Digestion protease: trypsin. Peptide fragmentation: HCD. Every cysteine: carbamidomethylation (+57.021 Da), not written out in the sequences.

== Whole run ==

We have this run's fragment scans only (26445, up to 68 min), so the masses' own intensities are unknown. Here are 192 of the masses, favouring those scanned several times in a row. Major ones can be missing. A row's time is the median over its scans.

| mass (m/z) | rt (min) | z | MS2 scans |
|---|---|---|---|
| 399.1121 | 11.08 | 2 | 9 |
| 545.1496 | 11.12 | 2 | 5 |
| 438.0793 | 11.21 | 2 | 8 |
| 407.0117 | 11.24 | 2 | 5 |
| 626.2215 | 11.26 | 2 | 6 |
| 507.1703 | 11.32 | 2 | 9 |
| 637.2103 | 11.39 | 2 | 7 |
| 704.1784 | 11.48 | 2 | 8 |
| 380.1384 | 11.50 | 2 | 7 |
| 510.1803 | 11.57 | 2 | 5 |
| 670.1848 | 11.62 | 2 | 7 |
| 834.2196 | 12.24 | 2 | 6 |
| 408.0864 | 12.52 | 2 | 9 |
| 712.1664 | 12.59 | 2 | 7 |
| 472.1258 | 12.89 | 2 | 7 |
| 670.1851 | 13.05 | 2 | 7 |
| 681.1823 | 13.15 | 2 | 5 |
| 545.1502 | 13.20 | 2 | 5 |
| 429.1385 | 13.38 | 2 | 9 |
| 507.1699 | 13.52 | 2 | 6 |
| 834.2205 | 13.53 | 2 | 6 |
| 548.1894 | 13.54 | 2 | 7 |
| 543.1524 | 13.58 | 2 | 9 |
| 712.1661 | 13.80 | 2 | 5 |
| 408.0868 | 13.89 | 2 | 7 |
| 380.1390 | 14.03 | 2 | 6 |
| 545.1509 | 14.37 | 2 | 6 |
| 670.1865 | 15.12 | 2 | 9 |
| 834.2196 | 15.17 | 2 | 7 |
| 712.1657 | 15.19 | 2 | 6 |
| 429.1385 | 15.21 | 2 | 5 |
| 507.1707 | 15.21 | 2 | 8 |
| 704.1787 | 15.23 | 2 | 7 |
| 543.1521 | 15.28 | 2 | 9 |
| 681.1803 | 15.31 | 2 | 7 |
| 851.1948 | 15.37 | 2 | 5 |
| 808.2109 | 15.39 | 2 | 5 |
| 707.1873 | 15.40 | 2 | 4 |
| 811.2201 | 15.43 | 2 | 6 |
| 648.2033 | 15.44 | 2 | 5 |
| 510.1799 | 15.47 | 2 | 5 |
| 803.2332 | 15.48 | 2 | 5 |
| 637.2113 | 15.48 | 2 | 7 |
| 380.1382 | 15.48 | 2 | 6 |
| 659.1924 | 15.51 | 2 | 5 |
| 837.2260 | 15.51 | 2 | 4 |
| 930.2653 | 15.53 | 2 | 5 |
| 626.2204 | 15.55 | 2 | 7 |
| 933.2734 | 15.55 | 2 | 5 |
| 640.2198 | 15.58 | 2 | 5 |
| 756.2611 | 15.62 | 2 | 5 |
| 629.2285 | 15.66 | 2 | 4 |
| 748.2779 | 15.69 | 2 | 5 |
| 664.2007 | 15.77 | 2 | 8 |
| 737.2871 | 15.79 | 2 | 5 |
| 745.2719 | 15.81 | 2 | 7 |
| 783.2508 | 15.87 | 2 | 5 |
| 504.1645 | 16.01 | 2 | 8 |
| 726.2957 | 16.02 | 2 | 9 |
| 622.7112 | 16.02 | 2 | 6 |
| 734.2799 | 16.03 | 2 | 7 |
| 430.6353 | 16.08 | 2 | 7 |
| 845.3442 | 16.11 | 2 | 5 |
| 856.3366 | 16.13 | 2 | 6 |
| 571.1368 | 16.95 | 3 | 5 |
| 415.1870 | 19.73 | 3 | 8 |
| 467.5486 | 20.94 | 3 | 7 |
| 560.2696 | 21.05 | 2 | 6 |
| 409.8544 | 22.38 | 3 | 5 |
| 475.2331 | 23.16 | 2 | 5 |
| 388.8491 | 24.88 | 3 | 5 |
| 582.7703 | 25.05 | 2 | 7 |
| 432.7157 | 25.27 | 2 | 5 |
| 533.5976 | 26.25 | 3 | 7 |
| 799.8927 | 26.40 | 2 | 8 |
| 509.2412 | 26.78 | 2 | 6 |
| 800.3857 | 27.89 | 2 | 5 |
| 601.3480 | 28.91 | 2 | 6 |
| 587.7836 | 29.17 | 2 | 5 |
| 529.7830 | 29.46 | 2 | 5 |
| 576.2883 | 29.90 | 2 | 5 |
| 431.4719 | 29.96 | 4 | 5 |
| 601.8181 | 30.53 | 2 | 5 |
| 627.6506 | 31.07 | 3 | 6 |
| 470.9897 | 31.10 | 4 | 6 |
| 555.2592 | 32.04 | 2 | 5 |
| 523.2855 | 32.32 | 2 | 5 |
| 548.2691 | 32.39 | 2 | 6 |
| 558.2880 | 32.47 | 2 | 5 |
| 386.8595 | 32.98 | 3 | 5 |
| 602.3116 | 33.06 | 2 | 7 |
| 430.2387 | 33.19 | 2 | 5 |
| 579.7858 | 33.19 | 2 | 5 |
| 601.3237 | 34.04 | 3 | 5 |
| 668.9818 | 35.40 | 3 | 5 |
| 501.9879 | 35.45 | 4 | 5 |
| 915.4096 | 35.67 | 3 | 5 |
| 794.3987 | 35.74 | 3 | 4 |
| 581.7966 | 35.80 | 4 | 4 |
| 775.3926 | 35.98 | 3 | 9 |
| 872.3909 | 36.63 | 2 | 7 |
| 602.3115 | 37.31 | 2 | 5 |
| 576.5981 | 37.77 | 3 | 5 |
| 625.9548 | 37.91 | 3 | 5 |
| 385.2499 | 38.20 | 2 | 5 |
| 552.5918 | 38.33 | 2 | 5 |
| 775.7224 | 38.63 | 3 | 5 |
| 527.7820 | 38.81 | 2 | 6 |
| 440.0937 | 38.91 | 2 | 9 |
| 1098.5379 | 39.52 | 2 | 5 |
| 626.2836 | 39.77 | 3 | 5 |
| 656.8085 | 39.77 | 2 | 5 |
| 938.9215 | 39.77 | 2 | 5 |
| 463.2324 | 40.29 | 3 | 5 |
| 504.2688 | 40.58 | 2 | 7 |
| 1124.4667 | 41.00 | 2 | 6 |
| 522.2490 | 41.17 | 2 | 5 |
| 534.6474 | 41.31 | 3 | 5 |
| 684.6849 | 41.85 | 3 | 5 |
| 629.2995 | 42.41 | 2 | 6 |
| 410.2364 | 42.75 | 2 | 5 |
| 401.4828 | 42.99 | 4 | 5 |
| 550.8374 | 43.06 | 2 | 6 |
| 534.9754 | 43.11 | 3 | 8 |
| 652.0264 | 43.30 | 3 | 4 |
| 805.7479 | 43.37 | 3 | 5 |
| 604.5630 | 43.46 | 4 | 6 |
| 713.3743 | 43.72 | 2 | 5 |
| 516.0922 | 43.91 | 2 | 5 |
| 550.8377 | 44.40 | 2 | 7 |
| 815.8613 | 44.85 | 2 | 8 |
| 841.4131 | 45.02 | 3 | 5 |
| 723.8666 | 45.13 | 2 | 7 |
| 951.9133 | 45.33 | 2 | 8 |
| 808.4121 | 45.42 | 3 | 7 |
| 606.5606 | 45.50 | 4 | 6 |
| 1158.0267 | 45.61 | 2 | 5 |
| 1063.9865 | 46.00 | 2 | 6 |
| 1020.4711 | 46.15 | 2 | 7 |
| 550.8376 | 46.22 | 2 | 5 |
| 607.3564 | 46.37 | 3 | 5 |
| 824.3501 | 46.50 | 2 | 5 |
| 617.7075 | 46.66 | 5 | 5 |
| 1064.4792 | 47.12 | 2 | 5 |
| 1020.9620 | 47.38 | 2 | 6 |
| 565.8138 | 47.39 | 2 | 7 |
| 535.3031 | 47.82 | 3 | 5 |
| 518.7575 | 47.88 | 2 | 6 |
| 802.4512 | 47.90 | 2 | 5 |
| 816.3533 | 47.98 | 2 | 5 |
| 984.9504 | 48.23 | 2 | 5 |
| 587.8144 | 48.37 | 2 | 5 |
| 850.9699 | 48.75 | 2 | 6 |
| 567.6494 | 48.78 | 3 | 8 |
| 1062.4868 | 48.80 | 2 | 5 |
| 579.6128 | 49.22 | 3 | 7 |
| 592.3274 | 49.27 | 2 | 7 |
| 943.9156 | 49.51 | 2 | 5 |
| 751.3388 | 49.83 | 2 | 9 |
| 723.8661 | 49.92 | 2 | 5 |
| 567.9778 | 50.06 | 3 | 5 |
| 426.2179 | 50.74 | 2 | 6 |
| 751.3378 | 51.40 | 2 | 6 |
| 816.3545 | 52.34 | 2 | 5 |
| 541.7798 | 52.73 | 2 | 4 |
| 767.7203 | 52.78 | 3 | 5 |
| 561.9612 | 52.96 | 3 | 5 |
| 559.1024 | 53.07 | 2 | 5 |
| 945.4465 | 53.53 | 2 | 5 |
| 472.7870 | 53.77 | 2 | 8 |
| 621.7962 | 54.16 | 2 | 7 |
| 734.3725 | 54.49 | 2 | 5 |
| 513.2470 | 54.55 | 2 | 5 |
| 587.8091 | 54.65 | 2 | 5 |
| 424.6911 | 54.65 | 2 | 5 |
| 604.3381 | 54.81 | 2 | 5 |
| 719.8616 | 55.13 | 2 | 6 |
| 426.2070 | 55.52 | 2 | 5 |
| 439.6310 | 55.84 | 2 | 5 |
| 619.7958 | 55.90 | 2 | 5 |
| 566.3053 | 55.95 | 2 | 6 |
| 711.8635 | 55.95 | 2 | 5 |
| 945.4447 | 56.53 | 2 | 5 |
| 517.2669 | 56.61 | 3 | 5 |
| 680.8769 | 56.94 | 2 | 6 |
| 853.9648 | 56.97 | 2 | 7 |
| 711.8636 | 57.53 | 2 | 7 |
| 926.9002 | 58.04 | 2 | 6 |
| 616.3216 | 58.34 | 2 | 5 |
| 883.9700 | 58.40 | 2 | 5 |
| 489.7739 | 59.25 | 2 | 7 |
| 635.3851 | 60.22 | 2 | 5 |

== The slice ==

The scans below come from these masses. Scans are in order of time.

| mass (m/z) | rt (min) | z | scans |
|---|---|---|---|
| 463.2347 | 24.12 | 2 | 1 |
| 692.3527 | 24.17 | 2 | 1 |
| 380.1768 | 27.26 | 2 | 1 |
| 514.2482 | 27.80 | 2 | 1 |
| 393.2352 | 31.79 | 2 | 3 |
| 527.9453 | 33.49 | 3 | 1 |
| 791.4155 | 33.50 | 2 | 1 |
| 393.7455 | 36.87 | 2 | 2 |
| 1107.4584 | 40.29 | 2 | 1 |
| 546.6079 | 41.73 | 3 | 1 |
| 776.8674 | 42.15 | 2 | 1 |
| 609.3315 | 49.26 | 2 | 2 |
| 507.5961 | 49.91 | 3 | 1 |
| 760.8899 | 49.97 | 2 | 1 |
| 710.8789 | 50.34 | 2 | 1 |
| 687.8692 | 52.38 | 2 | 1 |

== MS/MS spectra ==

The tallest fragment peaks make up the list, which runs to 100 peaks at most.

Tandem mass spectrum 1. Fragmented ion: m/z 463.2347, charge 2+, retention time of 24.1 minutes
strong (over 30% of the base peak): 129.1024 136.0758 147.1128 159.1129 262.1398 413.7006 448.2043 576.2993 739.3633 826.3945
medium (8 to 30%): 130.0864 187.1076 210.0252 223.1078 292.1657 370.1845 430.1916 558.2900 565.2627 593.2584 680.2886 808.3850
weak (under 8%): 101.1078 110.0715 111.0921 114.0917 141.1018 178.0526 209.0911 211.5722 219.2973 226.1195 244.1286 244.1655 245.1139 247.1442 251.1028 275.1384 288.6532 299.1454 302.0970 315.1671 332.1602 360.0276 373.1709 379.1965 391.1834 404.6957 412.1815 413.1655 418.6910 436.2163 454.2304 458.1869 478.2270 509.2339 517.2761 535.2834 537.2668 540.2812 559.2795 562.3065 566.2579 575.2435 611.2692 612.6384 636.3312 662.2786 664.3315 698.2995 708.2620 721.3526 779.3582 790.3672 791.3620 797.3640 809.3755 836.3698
Possible sequences:
#1 VSYKGEDK (0.99)
Assigned peaks: 826.3945 (y7), 129.1024 (y1-H2O), 448.2043 (y4), 413.7006 (y7++), 576.2993 (y5), 739.3633 (y6), 136.0758 (imm(Y)), 262.1398 (y2), 159.1129 (a2), 147.1128 (y1), 223.1078 (internal-SY-CO), 187.1076 (b2), 130.0864 (y1-NH3), 370.1845 (y6++), 430.1916 (y4-H2O), 292.1657 (internal-YK), 808.3850 (y7-H2O), 558.2900 (y5-H2O), 779.3582 (b7), 664.3315 (b6), 721.3526 (y6-H2O), 404.6957 (y7-H2O++), 244.1286 (y2-H2O), 373.1709 (y3-H2O), 454.2304 (prec-H2O++), 332.1602 (b3-H2O), 436.2163 (internal-SYKG), 315.1671 (internal-KGE), 391.1834 (y3), 251.1028 (internal-SY), 478.2270 (internal-YKGE), 101.1078 (imm(K)), 809.3755 (y7-NH3), 245.1139 (y2-NH3), 288.6532 (y5++), 379.1965 (internal-SYK), 517.2761 (b5-H2O), 535.2834 (b5), 636.3312 (a6), 302.0970 (internal-GED)

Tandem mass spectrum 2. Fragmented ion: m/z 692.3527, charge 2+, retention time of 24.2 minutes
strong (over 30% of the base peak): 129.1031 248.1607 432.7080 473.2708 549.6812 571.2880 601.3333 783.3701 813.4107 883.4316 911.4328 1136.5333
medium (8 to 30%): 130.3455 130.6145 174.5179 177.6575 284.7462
Possible sequences:
#1 SGAAQRPN(deam)GAPQTK (0.85)
Assigned peaks: 911.4328 (b10), 783.3701 (b8), 813.4107 (y8), 1136.5333 (b12), 248.1607 (y2), 473.2708 (y4), 129.1031 (y1-H2O), 883.4316 (a10), 571.2880 (b6), 601.3333 (y6)

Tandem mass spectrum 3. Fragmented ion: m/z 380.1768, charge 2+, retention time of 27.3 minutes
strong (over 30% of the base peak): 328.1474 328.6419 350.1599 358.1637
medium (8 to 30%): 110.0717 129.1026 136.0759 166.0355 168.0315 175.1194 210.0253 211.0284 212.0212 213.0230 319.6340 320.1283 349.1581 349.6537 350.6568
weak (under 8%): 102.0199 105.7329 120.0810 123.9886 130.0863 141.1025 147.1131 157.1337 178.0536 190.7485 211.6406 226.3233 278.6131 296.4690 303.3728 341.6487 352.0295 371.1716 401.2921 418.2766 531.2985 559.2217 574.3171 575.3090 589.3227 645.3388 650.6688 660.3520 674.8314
Possible sequences: no reliable match

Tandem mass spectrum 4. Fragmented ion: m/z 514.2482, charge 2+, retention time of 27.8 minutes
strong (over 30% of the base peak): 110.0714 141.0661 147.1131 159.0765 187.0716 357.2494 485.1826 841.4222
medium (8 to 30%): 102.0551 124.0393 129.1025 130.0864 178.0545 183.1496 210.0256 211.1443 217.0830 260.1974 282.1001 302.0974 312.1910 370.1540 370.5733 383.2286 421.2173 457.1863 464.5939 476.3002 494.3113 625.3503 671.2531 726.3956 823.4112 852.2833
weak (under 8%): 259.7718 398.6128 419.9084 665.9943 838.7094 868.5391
Possible sequences:
#1 GEDTMHPLK (0.99)
Assigned peaks: 159.0765 (a2), 357.2494 (y3), 187.0716 (b2), 841.4222 (y7), 110.0714 (imm(H)), 147.1131 (y1), 485.1826 (internal-DTMH), 726.3956 (y6), 476.3002 (y4-H2O), 130.0864 (y1-NH3), 129.1025 (y1-H2O), 625.3503 (y5), 494.3113 (y4), 102.0551 (imm(E)), 183.1496 (internal-PL-CO), 370.1540 (internal-TMH), 671.2531 (b6), 260.1974 (y2), 823.4112 (y7-H2O), 217.0830 (internal-DT), 421.2173 (y7++), 302.0974 (b3), 211.1443 (internal-PL)

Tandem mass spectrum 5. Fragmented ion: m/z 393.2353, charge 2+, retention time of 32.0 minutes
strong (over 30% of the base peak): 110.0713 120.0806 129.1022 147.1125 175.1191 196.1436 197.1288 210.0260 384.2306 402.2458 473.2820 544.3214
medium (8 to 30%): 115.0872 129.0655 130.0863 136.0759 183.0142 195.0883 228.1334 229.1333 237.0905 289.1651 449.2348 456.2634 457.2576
Possible sequences:
#1 QLAALNR (0.98)
Assigned peaks: 544.3214 (y5), 175.1191 (y1), 473.2820 (y4), 384.2306 (b4), 402.2458 (y3), 456.2634 (y4-NH3), 289.1651 (y2)

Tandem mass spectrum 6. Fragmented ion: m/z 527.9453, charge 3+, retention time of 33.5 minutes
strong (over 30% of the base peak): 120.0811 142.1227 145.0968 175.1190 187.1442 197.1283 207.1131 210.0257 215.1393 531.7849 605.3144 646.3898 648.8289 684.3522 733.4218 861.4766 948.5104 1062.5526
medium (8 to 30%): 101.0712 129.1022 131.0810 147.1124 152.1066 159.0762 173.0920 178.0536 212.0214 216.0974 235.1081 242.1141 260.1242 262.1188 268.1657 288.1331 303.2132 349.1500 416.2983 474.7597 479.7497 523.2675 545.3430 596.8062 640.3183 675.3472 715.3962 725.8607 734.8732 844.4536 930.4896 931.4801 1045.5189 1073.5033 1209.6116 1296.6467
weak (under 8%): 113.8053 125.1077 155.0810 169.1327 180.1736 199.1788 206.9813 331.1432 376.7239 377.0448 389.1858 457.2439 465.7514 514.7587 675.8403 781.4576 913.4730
Possible sequences:
#1 ITASFNSQSTELKR (0.99)
Assigned peaks: 120.0811 (imm(F)), 187.1442 (a2), 948.5104 (y8), 733.4218 (y6), 1062.5526 (y9), 175.1190 (y1), 648.8289 (y11++), 861.4766 (y7), 684.3522 (y12++), 197.1283 (b2-H2O), 605.3144 (y10++), 207.1131 (internal-SF-CO), 215.1393 (b2), 531.7849 (y9++), 646.3898 (y5), 145.0968 (internal-TA-CO), 1209.6116 (y10), 734.8732 (y13++), 1045.5189 (y9-NH3), 173.0920 (internal-TA), 416.2983 (y3), 545.3430 (y4), 235.1081 (internal-SF), 262.1188 (internal-FN), 1296.6467 (y11), 260.1242 (internal-TAS), 640.3183 (y11-NH3++), 242.1141 (internal-TAS-H2O), 474.7597 (y8++), 349.1500 (internal-SFN), 931.4801 (y8-NH3), 675.3472 (y12-H2O++), 268.1657 (b3-H2O), 725.8607 (y13-H2O++), 101.0712 (imm(Q)), 216.0974 (internal-SQ), 844.4536 (y7-NH3), 523.2675 (y9-NH3++), 930.4896 (y8-H2O), 159.0762 (internal-AS), 303.2132 (y2), 596.8062 (y10-NH3++), 131.0810 (internal-AS-CO), 465.7514 (y8-H2O++), 675.8403 (y12-NH3++), 155.0810 (internal-TA-H2O)

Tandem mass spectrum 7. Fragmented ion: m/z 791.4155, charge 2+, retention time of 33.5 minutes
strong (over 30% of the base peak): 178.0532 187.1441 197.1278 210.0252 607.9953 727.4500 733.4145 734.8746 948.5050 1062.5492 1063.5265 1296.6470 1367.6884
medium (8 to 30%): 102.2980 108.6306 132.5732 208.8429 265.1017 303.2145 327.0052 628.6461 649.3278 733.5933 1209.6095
The same neutral mass as scan 6, at another charge and at about the same time. Shared peaks include scan 6's y2, y6, y8, y9, y10, y11 and y13++.
Possible sequences:
#1 ITASFNSQSTELKR (0.99)
Assigned peaks: 1062.5492 (y9), 948.5050 (y8), 733.4145 (y6), 1367.6884 (y12), 1296.6470 (y11), 197.1278 (b2-H2O), 187.1441 (a2), 734.8746 (y13++), 1209.6095 (y10), 303.2145 (y2)

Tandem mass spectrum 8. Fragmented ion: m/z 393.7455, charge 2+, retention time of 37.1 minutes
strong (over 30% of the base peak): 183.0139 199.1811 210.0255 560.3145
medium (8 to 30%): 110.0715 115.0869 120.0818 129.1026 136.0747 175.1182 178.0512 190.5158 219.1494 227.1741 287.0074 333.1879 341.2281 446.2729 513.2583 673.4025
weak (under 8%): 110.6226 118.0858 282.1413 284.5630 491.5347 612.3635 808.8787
Possible sequences:
#1 LLNISAR (0.30)
#2 ILNISAR (0.30)
#3 IINLSAR (0.30)
These differ only by I and L, which have the same mass.
Assigned peaks under the best match: 560.3145 (y5), 199.1811 (a2), 673.4025 (y6), 333.1879 (y3), 227.1741 (b2), 175.1182 (y1), 446.2729 (y4), 612.3635 (b6)

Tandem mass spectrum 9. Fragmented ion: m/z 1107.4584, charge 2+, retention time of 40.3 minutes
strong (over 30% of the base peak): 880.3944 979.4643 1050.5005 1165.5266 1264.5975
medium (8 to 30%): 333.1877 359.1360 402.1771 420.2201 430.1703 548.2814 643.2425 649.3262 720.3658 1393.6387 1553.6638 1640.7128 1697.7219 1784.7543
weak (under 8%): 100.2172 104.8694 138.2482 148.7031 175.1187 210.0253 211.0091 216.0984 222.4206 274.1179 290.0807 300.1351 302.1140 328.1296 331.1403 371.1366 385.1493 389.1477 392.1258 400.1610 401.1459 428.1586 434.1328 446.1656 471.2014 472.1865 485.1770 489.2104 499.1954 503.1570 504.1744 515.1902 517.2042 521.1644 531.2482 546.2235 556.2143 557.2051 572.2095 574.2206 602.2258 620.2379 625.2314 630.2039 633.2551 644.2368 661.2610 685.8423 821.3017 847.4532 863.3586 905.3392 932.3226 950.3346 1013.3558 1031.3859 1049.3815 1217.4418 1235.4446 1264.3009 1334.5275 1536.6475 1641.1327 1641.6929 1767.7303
Possible sequences:
#1 D(-h2o)GFGASGSCEVDAVCATQSGTR (0.85)
Assigned peaks: 880.3944 (y8), 1165.5266 (y11), 1050.5005 (y10), 979.4643 (y9), 1264.5975 (y12), 649.3262 (y6), 720.3658 (y7), 1697.7219 (y16), 1553.6638 (y14), 420.2201 (y4), 1393.6387 (y13), 359.1360 (b4), 402.1771 (a5), 1784.7543 (y17), 548.2814 (y5), 1640.7128 (y15), 643.2425 (b8-H2O), 333.1877 (y3), 430.1703 (b5), 175.1187 (y1), 517.2042 (b6), 499.1954 (b6-H2O), 556.2143 (b7-H2O), 302.1140 (b3), 661.2610 (b8), 1031.3859 (b11-H2O), 863.3586 (y8-NH3), 950.3346 (b10), 489.2104 (a6), 932.3226 (b10-H2O), 574.2206 (b7), 274.1179 (a3), 531.2482 (y5-NH3), 1536.6475 (y14-NH3), 1217.4418 (b13-H2O), 1767.7303 (y17-NH3), 290.0807 (internal-CE), 504.1744 (internal-CEVD), 392.1258 (internal-SGSC), 434.1328 (internal-GSCE), 389.1477 (internal-CEV), 331.1403 (a4), 1334.5275 (b14), 216.0984 (internal-QS), 371.1366 (internal-CEV-H2O)

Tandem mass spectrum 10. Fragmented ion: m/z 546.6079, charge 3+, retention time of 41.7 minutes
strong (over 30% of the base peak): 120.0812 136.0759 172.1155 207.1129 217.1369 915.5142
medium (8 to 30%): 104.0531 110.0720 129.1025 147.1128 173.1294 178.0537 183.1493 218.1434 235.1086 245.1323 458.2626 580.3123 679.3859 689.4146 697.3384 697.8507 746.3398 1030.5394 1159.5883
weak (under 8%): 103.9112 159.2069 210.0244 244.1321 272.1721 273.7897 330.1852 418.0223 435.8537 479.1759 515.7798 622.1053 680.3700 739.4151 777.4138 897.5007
Possible sequences:
#1 MISFEDPETIKEAK (0.90)
Assigned peaks: 217.1369 (a2), 207.1129 (internal-SF-CO), 915.5142 (y8), 120.0812 (imm(F)), 235.1086 (internal-SF), 104.0531 (imm(M)), 458.2626 (y8++), 129.1025 (y1-H2O), 147.1128 (y1), 245.1323 (b2), 1030.5394 (y9), 1159.5883 (y10), 689.4146 (y6), 697.3384 (y12++), 897.5007 (y8-H2O), 515.7798 (y9++), 479.1759 (internal-SFED)

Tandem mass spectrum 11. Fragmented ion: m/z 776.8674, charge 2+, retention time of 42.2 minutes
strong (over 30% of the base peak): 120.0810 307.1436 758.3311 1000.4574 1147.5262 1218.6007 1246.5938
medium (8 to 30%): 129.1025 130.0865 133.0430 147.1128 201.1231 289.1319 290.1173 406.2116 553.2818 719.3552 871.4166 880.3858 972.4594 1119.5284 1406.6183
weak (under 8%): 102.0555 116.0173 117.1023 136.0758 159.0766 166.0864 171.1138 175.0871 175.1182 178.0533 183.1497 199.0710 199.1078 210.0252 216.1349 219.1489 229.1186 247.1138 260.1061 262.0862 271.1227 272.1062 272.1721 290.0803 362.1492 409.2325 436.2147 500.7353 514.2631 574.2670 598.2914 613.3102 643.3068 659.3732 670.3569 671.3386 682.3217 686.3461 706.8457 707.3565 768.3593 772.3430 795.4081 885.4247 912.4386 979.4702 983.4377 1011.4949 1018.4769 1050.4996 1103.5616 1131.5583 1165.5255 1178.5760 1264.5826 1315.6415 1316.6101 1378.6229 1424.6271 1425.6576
Possible sequences:
#1 DIEREDIEFVCK (0.99)
Assigned peaks: 307.1436 (y2), 1147.5262 (b9), 1000.4574 (b8), 1246.5938 (b10), 1218.6007 (a10), 120.0810 (imm(F)), 758.3311 (b6), 133.0430 (imm(C(cam))), 147.1128 (y1), 406.2116 (y3), 129.1025 (y1-H2O), 289.1319 (y2-H2O), 1119.5284 (a9), 871.4166 (b7), 553.2818 (y4), 290.1173 (y2-NH3), 719.3552 (y11++), 130.0865 (y1-NH3), 1406.6183 (b11), 201.1231 (a2), 972.4594 (a8), 500.7353 (b8++), 795.4081 (y6), 102.0555 (imm(E)), 1378.6229 (a11), 768.3593 (prec-NH3++), 260.1061 (internal-VC), 229.1186 (b2), 598.2914 (y9++), 682.3217 (y5), 574.2670 (b9++), 514.2631 (b4), 643.3068 (b5), 983.4377 (b8-NH3), 436.2147 (b7++)

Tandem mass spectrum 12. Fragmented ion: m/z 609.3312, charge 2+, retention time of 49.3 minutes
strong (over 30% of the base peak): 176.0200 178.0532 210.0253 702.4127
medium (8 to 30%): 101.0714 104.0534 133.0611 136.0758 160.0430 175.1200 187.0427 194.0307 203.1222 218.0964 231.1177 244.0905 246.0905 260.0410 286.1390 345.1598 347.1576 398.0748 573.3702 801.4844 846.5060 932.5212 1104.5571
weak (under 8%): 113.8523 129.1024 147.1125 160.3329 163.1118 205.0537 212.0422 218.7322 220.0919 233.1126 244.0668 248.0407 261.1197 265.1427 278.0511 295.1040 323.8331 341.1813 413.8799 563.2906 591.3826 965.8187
Possible sequences:
#1 LGDMVEVSVLR (0.99)
Assigned peaks: 702.4127 (y6), 286.1390 (b3), 801.4844 (y7), 932.5212 (y8), 104.0534 (imm(M)), 573.3702 (y5), 175.1200 (y1)

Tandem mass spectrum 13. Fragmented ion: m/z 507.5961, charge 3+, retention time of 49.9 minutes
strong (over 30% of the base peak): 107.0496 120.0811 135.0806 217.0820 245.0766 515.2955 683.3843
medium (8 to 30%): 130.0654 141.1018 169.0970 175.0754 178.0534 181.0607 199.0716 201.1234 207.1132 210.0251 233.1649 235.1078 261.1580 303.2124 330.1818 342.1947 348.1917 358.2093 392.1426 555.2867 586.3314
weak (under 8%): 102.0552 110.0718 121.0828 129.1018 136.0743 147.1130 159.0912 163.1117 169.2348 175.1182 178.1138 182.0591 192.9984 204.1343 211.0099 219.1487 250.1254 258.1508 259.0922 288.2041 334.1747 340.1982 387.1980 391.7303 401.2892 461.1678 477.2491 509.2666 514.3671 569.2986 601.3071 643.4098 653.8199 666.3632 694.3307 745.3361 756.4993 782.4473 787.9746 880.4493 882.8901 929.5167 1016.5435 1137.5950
Possible sequences:
#1 DEFLSFVPAPDRK (0.99)
Assigned peaks: 683.3843 (y6), 120.0811 (imm(F)), 217.0820 (a2), 245.0766 (b2), 515.2955 (y4), 330.1818 (internal-FLS-H2O), 235.1078 (internal-SF), 342.1947 (y6++), 392.1426 (b3), 141.1018 (internal-PA-CO), 233.1649 (internal-FL-CO), 207.1132 (internal-SF-CO), 261.1580 (internal-FL), 348.1917 (internal-FLS), 586.3314 (y5), 303.2124 (y2), 169.0970 (internal-PA), 201.1234 (internal-LS), 102.0552 (imm(E)), 1016.5435 (y9), 782.4473 (y7), 666.3632 (y6-NH3), 258.1508 (y4++), 334.1747 (internal-SFV), 929.5167 (y8), 129.1018 (y1-H2O), 391.7303 (y7++), 147.1130 (y1), 121.0828 (imm(F) isotope), 569.2986 (y5-NH3)

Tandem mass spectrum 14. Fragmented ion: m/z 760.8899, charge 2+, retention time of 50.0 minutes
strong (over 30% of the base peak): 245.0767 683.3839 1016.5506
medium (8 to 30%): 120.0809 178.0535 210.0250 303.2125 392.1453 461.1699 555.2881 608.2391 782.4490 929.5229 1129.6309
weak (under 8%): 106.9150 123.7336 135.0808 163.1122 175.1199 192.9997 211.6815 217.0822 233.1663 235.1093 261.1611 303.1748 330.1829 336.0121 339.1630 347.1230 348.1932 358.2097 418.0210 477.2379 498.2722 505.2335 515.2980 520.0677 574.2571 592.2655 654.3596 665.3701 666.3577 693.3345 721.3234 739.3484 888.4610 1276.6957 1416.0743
Same neutral mass as scan 13, at another charge and at about the same time. Shared peaks include scan 13's b2, b3, y2, y4, y6, y7, y8 and y9.
Possible sequences:
#1 DEFLSFVPAPDRK (0.99)
Assigned peaks: 683.3839 (y6), 245.0767 (b2), 1016.5506 (y9), 392.1453 (b3), 782.4490 (y7), 929.5229 (y8), 120.0809 (imm(F)), 1129.6309 (y10), 303.2125 (y2), 505.2335 (b4), 666.3577 (y6-NH3), 574.2571 (b5-H2O), 217.0822 (a2), 515.2980 (y4), 330.1829 (internal-FLS-H2O), 233.1663 (internal-FL-CO), 721.3234 (b6-H2O), 592.2655 (b5), 665.3701 (y6-H2O), 235.1093 (internal-SF), 261.1611 (internal-FL), 1276.6957 (y11), 498.2722 (y4-NH3), 477.2379 (a4), 348.1932 (internal-FLS)

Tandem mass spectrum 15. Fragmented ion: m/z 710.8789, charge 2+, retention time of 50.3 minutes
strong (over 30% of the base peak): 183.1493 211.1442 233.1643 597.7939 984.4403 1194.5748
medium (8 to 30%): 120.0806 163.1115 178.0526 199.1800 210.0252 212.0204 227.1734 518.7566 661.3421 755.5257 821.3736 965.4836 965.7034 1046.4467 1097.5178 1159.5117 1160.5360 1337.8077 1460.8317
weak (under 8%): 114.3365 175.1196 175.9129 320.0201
Possible sequences:
#1 LLPLYCNCVLR (0.99)
Assigned peaks: 984.4403 (y7), 183.1493 (internal-LP-CO), 597.7939 (y9++), 1194.5748 (y9), 211.1442 (internal-LP), 1097.5178 (y8), 821.3736 (y6), 199.1800 (a2), 661.3421 (y5), 227.1734 (b2), 175.1196 (y1)

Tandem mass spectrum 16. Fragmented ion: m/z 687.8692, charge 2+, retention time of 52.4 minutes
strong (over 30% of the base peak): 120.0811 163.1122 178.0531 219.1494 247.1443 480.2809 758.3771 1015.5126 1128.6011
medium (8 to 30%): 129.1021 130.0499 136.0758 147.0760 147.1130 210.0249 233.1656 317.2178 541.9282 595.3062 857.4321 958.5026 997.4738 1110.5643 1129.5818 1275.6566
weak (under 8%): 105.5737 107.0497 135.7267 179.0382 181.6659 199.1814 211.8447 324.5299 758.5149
Possible sequences:
#1 VFLGTVYDYGIK (0.99)
Assigned peaks: 219.1494 (a2), 120.0811 (imm(F)), 1015.5126 (y9), 247.1443 (b2), 480.2809 (y4), 1128.6011 (y10), 758.3771 (y6), 317.2178 (y3), 595.3062 (y5), 857.4321 (y7), 136.0758 (imm(Y)), 958.5026 (y8), 129.1021 (y1-H2O), 1275.6566 (y11), 1110.5643 (y10-H2O), 147.1130 (y1)

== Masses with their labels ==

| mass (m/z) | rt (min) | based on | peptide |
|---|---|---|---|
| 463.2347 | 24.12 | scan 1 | VSYKGEDK |
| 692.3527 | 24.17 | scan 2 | SGAAQRPN(deam)GAPQTK |
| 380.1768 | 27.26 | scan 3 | unassigned |
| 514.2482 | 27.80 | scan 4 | GEDTMHPLK |
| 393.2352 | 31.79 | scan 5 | QLAALNR |
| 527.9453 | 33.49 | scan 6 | ITASFNSQSTELKR |
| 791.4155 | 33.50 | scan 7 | ITASFNSQSTELKR |
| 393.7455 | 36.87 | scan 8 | LLNISAR (I or L uncertain) |
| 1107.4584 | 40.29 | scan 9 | D(-h2o)GFGASGSCEVDAVCATQSGTR |
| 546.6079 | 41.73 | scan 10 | MISFEDPETIKEAK |
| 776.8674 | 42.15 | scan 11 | DIEREDIEFVCK |
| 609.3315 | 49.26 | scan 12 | LGDMVEVSVLR |
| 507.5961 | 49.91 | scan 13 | DEFLSFVPAPDRK |
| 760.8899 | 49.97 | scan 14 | DEFLSFVPAPDRK |
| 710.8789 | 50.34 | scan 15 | LLPLYCNCVLR |
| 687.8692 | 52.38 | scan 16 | VFLGTVYDYGIK |